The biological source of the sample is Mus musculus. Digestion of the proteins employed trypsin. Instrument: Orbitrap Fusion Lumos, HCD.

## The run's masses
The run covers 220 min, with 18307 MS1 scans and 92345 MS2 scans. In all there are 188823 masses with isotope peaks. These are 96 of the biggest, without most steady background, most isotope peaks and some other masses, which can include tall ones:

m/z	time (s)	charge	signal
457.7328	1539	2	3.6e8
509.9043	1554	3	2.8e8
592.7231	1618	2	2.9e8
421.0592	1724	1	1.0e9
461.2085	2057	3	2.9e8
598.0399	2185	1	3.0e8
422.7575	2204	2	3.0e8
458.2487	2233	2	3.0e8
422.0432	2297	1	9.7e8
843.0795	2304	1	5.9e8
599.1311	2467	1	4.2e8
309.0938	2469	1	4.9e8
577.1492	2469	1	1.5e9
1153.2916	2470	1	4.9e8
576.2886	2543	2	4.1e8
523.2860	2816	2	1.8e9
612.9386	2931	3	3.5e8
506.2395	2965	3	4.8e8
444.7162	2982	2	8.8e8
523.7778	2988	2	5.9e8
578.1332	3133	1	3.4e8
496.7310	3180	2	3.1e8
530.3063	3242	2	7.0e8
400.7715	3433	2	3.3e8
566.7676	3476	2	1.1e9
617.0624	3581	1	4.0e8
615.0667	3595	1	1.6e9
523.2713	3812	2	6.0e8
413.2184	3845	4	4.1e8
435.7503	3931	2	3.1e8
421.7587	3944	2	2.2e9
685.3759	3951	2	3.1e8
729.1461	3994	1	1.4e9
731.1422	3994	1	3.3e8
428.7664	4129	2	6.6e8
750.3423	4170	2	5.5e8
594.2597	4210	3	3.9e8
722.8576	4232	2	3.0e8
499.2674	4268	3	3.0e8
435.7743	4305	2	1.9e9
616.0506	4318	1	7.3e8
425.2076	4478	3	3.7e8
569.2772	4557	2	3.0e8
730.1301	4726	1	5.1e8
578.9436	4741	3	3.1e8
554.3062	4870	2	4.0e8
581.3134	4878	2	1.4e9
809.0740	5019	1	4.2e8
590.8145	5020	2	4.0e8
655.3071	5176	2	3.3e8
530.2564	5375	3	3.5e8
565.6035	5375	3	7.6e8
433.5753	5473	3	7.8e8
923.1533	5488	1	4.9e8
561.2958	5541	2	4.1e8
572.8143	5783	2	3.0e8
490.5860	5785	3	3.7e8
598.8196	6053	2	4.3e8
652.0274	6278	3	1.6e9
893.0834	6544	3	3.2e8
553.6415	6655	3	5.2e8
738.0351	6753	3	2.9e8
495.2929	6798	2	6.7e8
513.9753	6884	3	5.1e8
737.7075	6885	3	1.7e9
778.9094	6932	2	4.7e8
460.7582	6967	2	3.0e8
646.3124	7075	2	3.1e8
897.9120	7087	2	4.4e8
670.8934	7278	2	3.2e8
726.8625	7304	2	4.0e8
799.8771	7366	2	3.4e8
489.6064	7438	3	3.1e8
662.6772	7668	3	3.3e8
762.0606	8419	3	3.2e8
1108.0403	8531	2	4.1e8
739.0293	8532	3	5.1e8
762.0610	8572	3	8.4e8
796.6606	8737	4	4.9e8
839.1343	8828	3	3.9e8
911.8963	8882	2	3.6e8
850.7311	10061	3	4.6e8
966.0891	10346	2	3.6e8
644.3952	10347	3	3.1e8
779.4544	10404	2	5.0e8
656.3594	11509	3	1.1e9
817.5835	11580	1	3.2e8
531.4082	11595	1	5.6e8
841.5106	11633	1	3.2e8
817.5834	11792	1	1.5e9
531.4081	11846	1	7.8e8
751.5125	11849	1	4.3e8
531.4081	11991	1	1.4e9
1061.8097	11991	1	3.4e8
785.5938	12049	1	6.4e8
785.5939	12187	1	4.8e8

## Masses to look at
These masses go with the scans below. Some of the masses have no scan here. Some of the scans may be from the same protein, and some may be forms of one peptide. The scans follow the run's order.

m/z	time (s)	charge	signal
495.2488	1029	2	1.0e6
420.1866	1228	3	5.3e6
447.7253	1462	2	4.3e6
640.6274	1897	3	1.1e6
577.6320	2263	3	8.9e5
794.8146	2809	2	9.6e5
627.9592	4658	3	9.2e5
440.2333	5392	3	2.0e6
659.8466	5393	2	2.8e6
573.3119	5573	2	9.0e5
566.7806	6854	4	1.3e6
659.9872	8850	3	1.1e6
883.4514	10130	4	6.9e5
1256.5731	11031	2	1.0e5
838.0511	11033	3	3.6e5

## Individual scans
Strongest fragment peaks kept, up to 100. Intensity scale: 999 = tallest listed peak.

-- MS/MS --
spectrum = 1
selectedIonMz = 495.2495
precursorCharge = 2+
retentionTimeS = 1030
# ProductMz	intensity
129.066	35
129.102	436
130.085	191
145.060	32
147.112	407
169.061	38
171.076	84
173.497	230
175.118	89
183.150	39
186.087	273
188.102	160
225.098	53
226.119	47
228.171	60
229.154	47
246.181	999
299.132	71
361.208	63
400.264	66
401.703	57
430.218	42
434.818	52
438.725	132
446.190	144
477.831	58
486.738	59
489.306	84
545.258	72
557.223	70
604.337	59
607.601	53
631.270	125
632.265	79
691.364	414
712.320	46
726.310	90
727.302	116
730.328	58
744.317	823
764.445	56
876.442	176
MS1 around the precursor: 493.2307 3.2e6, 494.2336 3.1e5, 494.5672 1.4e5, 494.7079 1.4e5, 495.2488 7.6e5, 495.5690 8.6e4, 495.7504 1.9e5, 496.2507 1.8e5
Proposed sequence: [+42.0106]-AGQSDKDVK (prob. 0.99)
Protein: Cytochrome b5 (Cyb5a, P56395)
What each peak is: {"y1": 147.112, "y2": 246.181, "y3": 361.208, "y4": 489.306, "y5": 604.337, "y6": 691.364, "y8": 876.442, "y8++": 438.725, "b2": 171.076, "b3": 299.132, "b7": 744.317, "y1-H2O": 129.102, "y1-NH3": 130.085, "y2-H2O": 228.171, "y2-NH3": 229.154, "y7-NH3++": 401.703, "y8-NH3++": 430.218, "b7-H2O": 726.310, "b7-NH3": 727.302, "p-NH3++": 486.738, "internal GQ": 186.087, "internal SDKD": 446.190}

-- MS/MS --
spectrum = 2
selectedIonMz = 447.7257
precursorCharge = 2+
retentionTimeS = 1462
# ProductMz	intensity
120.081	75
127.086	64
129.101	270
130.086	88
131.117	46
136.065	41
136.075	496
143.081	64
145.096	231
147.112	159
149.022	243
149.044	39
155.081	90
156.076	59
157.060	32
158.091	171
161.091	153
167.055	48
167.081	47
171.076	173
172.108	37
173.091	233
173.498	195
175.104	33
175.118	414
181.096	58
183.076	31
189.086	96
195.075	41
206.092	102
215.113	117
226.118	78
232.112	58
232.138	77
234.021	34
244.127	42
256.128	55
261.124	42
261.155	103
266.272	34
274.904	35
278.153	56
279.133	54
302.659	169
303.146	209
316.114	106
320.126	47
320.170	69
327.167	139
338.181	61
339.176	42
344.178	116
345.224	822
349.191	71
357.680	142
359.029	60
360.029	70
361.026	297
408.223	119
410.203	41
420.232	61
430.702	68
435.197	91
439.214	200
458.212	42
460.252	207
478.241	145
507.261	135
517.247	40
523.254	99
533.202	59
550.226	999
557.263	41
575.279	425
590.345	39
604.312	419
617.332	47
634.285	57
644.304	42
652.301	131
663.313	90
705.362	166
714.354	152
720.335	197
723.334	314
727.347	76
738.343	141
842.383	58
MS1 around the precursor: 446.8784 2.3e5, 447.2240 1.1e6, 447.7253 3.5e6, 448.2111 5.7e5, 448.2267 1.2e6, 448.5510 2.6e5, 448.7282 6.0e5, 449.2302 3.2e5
Proposed sequence: YRDDIGR (prob. 0.95)
Protein: AP-2 complex subunit mu (Ap2m1, P84091) (or a close relative)
What each peak is: {"y1": 175.118, "y2": 232.138, "y3": 345.224, "y4": 460.252, "y5": 575.279, "b2": 320.170, "b3": 435.197, "b4": 550.226, "b5": 663.313, "b6": 720.335, "y1-NH3": 158.091, "y2-NH3": 215.113, "y5-H2O": 557.263, "y5-H2O++": 279.133, "y6-NH3": 714.354, "y6-NH3++": 357.680, "b2-NH3": 303.146, "b4-NH3": 533.202, "p-NH3++": 439.214, "imm(Y)": 136.075}

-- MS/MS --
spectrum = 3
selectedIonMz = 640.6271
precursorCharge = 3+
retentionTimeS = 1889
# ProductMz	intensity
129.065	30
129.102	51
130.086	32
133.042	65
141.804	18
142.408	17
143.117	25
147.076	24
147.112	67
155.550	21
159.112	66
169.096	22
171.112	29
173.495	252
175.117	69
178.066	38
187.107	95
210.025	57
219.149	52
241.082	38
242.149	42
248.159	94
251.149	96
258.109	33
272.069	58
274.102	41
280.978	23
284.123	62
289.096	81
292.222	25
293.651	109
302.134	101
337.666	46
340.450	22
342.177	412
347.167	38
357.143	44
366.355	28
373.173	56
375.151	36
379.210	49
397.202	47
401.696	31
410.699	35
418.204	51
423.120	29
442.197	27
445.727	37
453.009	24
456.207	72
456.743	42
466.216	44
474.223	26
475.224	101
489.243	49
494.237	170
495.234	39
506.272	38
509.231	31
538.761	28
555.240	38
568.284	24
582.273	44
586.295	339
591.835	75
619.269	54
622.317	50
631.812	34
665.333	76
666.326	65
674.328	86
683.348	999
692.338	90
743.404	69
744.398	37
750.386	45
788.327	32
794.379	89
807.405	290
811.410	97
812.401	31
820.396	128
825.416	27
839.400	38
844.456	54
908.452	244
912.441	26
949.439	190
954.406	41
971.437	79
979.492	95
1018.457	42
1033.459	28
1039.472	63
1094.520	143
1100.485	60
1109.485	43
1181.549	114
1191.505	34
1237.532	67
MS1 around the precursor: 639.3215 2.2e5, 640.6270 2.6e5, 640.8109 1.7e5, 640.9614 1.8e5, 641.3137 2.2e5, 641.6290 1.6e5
Proposed sequence: LHQDPTQEC[+57.0215]QPPAAGDR (prob. 0.99)
Protein: TBC1 domain family member 9B (Tbc1d9b, Q5SVR0)
What each peak is: {"y1": 175.117, "y3": 347.167, "y4": 418.204, "y5": 489.243, "y6": 586.295, "y6++": 293.651, "y7": 683.348, "y7++": 342.177, "y8": 811.410, "y9": 971.437, "y10": 1100.485, "b2": 251.149, "b3": 379.210, "b4": 494.237, "b6": 692.338, "b7": 820.396, "b7++": 410.699, "b8": 949.439, "b8++": 475.224, "b9++": 555.240, "b10": 1237.532, "b10++": 619.269, "y6-H2O": 568.284, "y7-H2O": 665.333, "y7-NH3": 666.326, "y8-NH3": 794.379, "y8-H2O++": 397.202, "y9-NH3": 954.406, "b6-H2O": 674.328, "b6-H2O++": 337.666, "b7-H2O++": 401.696, "b8-H2O++": 466.216, "internal AG": 129.065, "internal PA": 169.096, "internal QE": 258.109, "internal C[+57.0215]Q": 289.096, "internal QDPT": 442.197, "internal PTQE": 456.207, "imm(C(cam))": 133.042}
Probably co-isolated: VSDATGQM[+15.9949]NLTK/2 at m/z 640.81, with y1 147.112, b2 187.107, y2 248.159, b3 302.134, b4 373.173, b5 474.223, y6 750.386, y7 807.405, y8 908.452, y9 979.492, b10 1033.459, y10 1094.520, y11 1181.549

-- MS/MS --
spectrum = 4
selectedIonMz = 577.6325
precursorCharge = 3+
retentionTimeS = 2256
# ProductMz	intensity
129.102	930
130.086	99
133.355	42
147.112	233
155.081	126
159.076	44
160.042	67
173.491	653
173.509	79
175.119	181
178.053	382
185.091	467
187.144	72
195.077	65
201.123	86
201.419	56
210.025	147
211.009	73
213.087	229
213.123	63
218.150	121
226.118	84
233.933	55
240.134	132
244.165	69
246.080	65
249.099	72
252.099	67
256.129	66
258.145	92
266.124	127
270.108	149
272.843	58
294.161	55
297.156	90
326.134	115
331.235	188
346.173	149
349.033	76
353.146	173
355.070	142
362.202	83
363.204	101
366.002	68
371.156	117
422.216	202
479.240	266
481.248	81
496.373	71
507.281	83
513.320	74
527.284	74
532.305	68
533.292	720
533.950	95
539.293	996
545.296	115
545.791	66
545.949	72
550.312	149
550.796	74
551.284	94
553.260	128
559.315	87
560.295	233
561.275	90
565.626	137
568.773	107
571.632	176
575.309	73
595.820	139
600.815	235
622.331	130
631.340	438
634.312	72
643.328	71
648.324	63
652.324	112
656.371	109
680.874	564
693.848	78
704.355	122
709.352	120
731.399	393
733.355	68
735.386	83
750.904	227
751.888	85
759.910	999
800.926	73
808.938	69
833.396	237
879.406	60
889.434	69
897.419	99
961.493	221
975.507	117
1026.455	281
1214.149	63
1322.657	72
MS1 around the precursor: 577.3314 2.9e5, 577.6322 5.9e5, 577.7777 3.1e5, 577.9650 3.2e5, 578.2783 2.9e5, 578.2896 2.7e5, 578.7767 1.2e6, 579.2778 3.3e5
Proposed sequence: DPGTVATKKEEEDLAK (prob. 0.99)
Protein: Signal transducing adapter molecule 1 (Stam, P70297)
What each peak is: {"y1": 147.112, "y2": 218.150, "y3": 331.235, "y5": 575.309, "y6": 704.355, "y7": 833.396, "y8": 961.493, "y8++": 481.248, "y9++": 545.296, "y10++": 595.820, "y11++": 631.340, "y12++": 680.874, "y13++": 731.399, "y14++": 759.910, "y15+++": 539.293, "b2": 213.087, "b3": 270.108, "b4": 371.156, "b12++": 643.328, "y1-H2O": 129.102, "y1-NH3": 130.086, "y2-NH3": 201.123, "y11-H2O++": 622.331, "y14-H2O++": 750.904, "b2-H2O": 195.077, "b3-H2O": 252.099, "b4-H2O": 353.146, "b12-H2O++": 634.312, "a2": 185.091, "p-H2O+++": 571.632, "internal GTV-H2O": 240.134, "internal PGT": 256.129, "internal GTV": 258.145, "internal PGTVAT": 527.284}

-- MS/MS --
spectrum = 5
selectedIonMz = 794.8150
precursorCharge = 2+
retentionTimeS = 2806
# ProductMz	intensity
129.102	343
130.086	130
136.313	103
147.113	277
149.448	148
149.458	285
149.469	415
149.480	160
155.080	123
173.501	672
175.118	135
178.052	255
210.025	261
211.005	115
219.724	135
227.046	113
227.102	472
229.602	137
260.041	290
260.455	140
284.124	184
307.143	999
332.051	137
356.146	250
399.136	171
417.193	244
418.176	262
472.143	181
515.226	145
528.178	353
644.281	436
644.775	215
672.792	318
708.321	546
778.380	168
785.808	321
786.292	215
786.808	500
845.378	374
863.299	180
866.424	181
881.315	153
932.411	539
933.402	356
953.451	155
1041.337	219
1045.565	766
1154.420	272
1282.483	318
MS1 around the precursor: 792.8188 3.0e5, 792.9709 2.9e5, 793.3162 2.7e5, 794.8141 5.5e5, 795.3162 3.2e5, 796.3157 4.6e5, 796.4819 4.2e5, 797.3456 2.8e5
Proposed sequence: C[+39.9949]TGPEESHC[+57.0215]LQC[+57.0215]K (prob. 0.75)
Protein: Protein disulfide isomerase Creld1 (Creld1, Q91XD7), if the peptide is right
What each peak is: {"y1": 147.113, "y2": 307.143, "y5": 708.321, "y6": 845.378, "y7": 932.411, "y10++": 644.281, "y11++": 672.792, "b4": 399.136, "b5": 528.178, "b8": 881.315, "b9": 1041.337, "b10": 1154.420, "b11": 1282.483, "y1-H2O": 129.102, "y1-NH3": 130.086, "y3-H2O": 417.193, "y3-NH3": 418.176, "b2-H2O": 227.046, "b8-H2O": 863.299, "p-H2O++": 785.808, "p-NH3++": 786.292, "internal GP": 155.080, "internal PE": 227.102, "internal GPE": 284.124, "internal PEE": 356.146}

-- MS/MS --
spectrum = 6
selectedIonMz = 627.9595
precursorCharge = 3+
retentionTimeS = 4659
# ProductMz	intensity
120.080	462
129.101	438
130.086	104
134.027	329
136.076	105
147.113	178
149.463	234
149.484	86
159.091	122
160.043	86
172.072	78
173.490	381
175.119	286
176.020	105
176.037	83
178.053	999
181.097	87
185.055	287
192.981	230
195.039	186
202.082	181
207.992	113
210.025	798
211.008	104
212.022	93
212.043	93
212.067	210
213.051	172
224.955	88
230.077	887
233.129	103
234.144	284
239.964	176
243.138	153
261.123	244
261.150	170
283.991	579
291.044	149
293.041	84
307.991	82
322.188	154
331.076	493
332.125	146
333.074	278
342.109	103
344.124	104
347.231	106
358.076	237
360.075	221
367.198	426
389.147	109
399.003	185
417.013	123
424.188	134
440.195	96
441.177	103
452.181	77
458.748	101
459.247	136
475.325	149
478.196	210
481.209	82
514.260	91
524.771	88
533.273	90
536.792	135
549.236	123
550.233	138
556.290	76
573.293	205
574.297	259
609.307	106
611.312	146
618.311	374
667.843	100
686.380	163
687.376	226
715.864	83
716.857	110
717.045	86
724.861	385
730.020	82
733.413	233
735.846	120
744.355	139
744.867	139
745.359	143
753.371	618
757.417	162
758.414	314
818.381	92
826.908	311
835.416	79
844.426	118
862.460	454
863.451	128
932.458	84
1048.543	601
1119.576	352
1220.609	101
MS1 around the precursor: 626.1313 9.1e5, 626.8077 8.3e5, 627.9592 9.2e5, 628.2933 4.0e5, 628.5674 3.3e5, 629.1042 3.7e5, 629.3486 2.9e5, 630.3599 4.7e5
Proposed sequence: DNFGGGNTAWEEEKLSK (prob. 0.99)
Protein: Protein disulfide isomerase Creld1 (Creld1, Q91XD7)
What each peak is: {"y1": 147.113, "y2": 234.144, "y3": 347.231, "y4": 475.325, "y6": 733.413, "y7": 862.460, "y8": 1048.543, "y8++": 524.771, "y9": 1119.576, "y10": 1220.609, "y11++": 667.843, "y13++": 724.861, "y14++": 753.371, "y15++": 826.908, "b2": 230.077, "y1-H2O": 129.101, "y1-NH3": 130.086, "y7-H2O": 844.426, "y14-H2O++": 744.355, "y15-NH3++": 818.381, "b2-H2O": 212.067, "b2-NH3": 213.051, "a2": 202.082, "internal GGG": 172.072, "imm(F)": 120.080, "imm(W)": 159.091}

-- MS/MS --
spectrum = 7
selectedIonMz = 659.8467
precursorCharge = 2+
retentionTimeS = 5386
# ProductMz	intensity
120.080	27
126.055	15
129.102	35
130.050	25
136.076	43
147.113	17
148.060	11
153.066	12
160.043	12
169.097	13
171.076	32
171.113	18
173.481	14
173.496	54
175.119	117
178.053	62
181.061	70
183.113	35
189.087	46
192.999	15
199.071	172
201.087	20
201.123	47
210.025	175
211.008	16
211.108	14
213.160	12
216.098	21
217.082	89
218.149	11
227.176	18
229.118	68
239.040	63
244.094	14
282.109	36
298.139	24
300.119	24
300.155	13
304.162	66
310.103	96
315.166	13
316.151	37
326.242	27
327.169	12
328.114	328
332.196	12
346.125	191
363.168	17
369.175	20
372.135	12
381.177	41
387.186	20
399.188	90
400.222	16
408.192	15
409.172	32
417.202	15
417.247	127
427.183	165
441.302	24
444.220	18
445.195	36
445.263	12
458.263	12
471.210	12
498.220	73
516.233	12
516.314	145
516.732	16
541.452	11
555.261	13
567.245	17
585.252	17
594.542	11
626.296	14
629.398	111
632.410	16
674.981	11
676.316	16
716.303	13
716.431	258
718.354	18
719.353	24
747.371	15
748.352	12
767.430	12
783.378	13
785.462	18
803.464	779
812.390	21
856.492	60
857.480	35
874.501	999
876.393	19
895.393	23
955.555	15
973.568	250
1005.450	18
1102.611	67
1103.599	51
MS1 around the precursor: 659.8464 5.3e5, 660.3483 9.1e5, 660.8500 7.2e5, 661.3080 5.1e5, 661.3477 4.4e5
Proposed sequence: ESEVASSLVLER (prob. 0.99)
Protein: Single-stranded DNA-binding protein (Ssbp1, Q8R2K3)
What each peak is: {"y1": 175.119, "y2": 304.162, "y3": 417.247, "y4": 516.314, "y5": 629.398, "y6": 716.431, "y7": 803.464, "y8": 874.501, "y9": 973.568, "y10": 1102.611, "b2": 217.082, "b3": 346.125, "b4": 445.195, "b5": 516.233, "y3-NH3": 400.222, "y8-H2O": 856.492, "y8-NH3": 857.480, "y9-H2O": 955.555, "b2-H2O": 199.071, "b3-H2O": 328.114, "b4-H2O": 427.183, "b5-H2O": 498.220, "b6-H2O": 585.252, "a2": 189.087, "a4": 417.202, "internal VA": 171.113, "internal SL-H2O": 183.113, "internal SL": 201.123, "internal EV-H2O": 211.108, "internal LV": 213.160, "internal EV": 229.118, "internal SEV-H2O": 298.139, "internal EVA": 300.155, "internal SEV": 316.151, "internal LVL": 326.242, "internal SEVA": 387.186}

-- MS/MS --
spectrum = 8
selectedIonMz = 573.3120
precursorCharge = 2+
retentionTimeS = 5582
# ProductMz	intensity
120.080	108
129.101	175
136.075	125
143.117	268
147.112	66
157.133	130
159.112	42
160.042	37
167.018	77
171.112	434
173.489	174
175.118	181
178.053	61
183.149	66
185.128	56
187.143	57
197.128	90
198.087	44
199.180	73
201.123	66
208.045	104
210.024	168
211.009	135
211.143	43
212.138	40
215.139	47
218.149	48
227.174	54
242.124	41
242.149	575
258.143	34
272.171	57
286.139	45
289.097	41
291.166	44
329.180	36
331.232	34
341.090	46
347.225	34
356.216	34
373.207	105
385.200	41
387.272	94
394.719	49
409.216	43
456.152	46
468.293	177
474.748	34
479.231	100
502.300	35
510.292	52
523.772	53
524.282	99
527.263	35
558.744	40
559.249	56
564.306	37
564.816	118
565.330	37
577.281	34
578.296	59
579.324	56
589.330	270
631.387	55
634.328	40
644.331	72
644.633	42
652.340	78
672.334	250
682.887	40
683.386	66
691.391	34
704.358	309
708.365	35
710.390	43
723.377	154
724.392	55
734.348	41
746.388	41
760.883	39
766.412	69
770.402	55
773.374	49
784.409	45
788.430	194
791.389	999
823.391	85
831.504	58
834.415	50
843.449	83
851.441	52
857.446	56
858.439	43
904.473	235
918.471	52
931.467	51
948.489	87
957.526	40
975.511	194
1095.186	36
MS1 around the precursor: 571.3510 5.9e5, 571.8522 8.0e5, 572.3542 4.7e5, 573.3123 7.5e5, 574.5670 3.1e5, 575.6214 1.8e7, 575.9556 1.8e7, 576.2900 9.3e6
Proposed sequence: GLALSN[+0.9840]SDVIR (prob. 0.99)
Protein: Ubiquitin carboxyl-terminal hydrolase isozyme L5 (Uchl5, Q9WUP7)
What each peak is: {"y1": 175.118, "y3": 387.272, "y4": 502.300, "y5": 589.330, "y6": 704.358, "y7": 791.389, "y8": 904.473, "y9": 975.511, "b2": 171.112, "b3": 242.149, "b7": 644.331, "y7-H2O": 773.374, "a2": 143.117, "p-H2O++": 564.306}

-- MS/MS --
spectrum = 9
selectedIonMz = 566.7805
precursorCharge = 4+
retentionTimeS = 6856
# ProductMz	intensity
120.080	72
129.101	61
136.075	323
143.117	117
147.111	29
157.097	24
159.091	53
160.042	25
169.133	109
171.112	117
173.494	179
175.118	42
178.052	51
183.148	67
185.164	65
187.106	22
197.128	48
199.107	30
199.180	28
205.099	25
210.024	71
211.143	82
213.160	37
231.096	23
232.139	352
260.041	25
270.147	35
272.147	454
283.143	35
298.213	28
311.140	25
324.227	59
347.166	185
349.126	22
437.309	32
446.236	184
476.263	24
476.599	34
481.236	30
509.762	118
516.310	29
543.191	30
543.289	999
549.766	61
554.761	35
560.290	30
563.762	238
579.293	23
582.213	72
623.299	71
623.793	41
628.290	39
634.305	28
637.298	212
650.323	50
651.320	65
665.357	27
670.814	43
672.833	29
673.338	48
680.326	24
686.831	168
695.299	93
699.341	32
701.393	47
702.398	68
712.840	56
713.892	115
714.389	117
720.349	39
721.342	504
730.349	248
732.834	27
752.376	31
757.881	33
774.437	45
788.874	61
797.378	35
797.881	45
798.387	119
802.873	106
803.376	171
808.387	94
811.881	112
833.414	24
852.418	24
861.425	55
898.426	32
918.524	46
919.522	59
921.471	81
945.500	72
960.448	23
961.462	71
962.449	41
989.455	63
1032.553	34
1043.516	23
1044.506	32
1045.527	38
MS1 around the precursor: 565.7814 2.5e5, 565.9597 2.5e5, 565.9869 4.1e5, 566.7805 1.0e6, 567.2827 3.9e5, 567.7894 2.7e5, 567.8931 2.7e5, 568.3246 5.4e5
Proposed sequence: TPAKEEDAFHFVSYVPVN[+0.9840]GR (prob. 0.99)
Protein: Ubiquitin carboxyl-terminal hydrolase isozyme L5 (Uchl5, Q9WUP7)
What each peak is: {"y1": 175.118, "y2": 232.139, "y3": 347.166, "y4": 446.236, "y5": 543.289, "y5++": 272.147, "b2": 199.107, "b3": 270.147, "b9": 989.455, "b10++": 563.762, "b11++": 637.298, "b12++": 686.831, "b13++": 730.349, "b14++": 811.881, "b15++": 861.425, "b10-H2O++": 554.761, "b11-H2O++": 628.290, "b13-H2O++": 721.342, "b14-H2O++": 802.873, "b14-NH3++": 803.376, "b15-H2O++": 852.418, "a2": 171.112, "a9": 961.462, "internal VP-CO": 169.133, "internal VS": 187.106, "internal VP": 197.128, "imm(F)": 120.080, "imm(Y)": 136.075}

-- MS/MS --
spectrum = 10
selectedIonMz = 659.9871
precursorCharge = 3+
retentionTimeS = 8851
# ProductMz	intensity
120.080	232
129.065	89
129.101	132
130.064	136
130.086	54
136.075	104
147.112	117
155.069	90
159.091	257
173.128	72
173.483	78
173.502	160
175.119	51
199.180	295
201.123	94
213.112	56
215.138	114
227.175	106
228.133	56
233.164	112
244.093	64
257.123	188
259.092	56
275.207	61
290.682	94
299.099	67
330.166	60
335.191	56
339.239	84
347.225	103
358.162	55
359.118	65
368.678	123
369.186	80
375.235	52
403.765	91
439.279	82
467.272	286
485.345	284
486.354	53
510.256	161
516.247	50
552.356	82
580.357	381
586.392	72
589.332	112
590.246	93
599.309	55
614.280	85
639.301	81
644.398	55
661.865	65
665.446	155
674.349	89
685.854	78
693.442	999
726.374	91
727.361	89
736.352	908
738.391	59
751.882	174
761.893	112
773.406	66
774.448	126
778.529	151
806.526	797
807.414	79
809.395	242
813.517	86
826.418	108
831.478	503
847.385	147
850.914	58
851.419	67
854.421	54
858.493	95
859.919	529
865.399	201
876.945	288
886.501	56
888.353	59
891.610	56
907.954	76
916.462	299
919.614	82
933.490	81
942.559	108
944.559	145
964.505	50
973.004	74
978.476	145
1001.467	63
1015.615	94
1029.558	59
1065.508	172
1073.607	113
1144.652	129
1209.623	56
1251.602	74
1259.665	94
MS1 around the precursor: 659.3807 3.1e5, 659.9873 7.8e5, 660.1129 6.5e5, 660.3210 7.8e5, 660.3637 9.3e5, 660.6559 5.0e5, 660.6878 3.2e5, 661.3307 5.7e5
Proposed sequence: GAQVEEIWSLEPESFEK (prob. 0.99)
Protein: Ubiquitin carboxyl-terminal hydrolase isozyme L5 (Uchl5, Q9WUP7)
What each peak is: {"y1": 147.112, "y4": 510.256, "y5": 639.301, "y6": 736.352, "y6++": 368.678, "y7": 865.399, "y8": 978.476, "y9": 1065.508, "y10": 1251.602, "b2": 129.065, "b3": 257.123, "b6": 614.280, "b7": 727.361, "y1-H2O": 129.101, "y1-NH3": 130.086, "y7-H2O": 847.385, "internal SLE": 330.166, "internal VEE": 358.162, "internal EIWS": 516.247, "internal PESFE": 590.246, "imm(F)": 120.080, "imm(W)": 159.091}
Probably co-isolated: RPNVLLLLTDDQDAELGGMTPLKK/4 at m/z 660.11, with y2 275.207, b4 467.272, y4 485.345, b5 580.357, y5 586.392, b6 693.442, y7 774.448, b7 806.526, y8 831.478, b8 919.614, y9 944.559, y10 1073.607, y12 1259.665

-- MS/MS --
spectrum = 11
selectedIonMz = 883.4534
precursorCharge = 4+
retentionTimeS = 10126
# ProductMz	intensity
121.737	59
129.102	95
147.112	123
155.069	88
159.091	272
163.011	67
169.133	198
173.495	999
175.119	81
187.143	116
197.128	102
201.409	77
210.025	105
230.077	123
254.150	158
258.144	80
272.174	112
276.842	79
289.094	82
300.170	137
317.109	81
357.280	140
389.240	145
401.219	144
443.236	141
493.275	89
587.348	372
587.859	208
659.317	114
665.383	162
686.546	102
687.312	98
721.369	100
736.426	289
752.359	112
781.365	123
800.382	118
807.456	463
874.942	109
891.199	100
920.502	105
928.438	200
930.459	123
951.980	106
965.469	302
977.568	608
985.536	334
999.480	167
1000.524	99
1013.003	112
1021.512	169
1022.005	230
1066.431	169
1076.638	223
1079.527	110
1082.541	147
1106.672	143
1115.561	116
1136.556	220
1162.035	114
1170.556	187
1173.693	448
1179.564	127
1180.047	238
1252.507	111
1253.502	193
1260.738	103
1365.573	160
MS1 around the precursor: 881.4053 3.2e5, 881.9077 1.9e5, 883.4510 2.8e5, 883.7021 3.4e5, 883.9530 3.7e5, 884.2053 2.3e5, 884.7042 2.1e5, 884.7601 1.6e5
Proposed sequence: ESGYLHIQATKPDTVGC[+57.0215]ALNDSPVGLAAYILEK (prob. 0.90)
Protein: Epoxide hydrolase 1 (Ephx1, Q9D379)
What each peak is: {"y1": 147.112, "y3": 389.240, "y5": 665.383, "y6": 736.426, "y7": 807.456, "y9": 977.568, "y10": 1076.638, "y11": 1173.693, "y11++": 587.348, "y12": 1260.738, "b6": 687.312, "b7": 800.382, "b8": 928.438, "b9": 999.480, "b19++": 1021.512, "b22++": 1179.564, "y1-H2O": 129.102, "y2-H2O": 258.144, "b10-H2O": 1082.541, "b19-NH3++": 1013.003, "b22-H2O++": 1170.556, "a6": 659.317, "internal PVG": 254.150, "internal NDS": 317.109}

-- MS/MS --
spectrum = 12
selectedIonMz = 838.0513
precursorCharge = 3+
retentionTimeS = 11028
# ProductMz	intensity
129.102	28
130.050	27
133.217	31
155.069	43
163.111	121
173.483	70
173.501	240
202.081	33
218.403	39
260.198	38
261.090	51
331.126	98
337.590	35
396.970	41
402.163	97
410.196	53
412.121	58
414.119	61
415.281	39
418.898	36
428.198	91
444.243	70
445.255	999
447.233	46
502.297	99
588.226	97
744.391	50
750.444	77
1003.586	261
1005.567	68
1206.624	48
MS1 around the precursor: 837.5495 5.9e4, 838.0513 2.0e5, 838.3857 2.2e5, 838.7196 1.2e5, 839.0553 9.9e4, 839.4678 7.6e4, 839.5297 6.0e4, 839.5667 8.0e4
Proposed sequence: [+42.0106]-SSNAGEWC[+57.0215]LMESDPGVFTELIK (prob. 0.90)
Protein: Ubiquitin carboxyl-terminal hydrolase isozyme L5 (Uchl5, Q9WUP7)
What each peak is: {"y2": 260.198, "y6": 750.444, "y9": 1003.586, "y9++": 502.297, "b1": 130.050, "b3": 331.126, "b4": 402.163, "b6": 588.226, "y1-H2O": 129.102, "y8-NH3++": 445.255, "internal SN": 202.081, "internal ME": 261.090}

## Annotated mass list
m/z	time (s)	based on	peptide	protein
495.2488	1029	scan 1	[+42.0106]-AGQSDKDVK	Cyb5a
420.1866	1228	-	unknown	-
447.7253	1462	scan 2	YRDDIGR	Ap2m1 (or a close relative)
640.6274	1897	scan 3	LHQDPTQEC[+57.0215]QPPAAGDR	Tbc1d9b
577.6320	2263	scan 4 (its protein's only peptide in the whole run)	DPGTVATKKEEEDLAK	Stam (rests on one peptide)
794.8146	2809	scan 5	C[+39.9949]TGPEESHC[+57.0215]LQC[+57.0215]K (uncertain)	Creld1, if the peptide is right
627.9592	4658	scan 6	DNFGGGNTAWEEEKLSK	Creld1
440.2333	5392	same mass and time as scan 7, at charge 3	ESEVASSLVLER	Ssbp1
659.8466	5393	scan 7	ESEVASSLVLER	Ssbp1
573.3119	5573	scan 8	GLALSN[+0.9840]SDVIR	Uchl5
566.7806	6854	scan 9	TPAKEEDAFHFVSYVPVN[+0.9840]GR	Uchl5
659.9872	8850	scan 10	GAQVEEIWSLEPESFEK	Uchl5
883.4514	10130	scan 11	ESGYLHIQATKPDTVGC[+57.0215]ALNDSPVGLAAYILEK	Ephx1
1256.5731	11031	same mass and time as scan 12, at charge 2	[+42.0106]-SSNAGEWC[+57.0215]LMESDPGVFTELIK	Uchl5
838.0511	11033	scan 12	[+42.0106]-SSNAGEWC[+57.0215]LMESDPGVFTELIK	Uchl5

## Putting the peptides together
- Scans 8, 9, 10 and 12: 4 peptides of Ubiquitin carboxyl-terminal hydrolase isozyme L5 (Uchl5, Q9WUP7). These scans cover residues 2-23, 29-45, 127-137 and 155-174 of its 329 residues.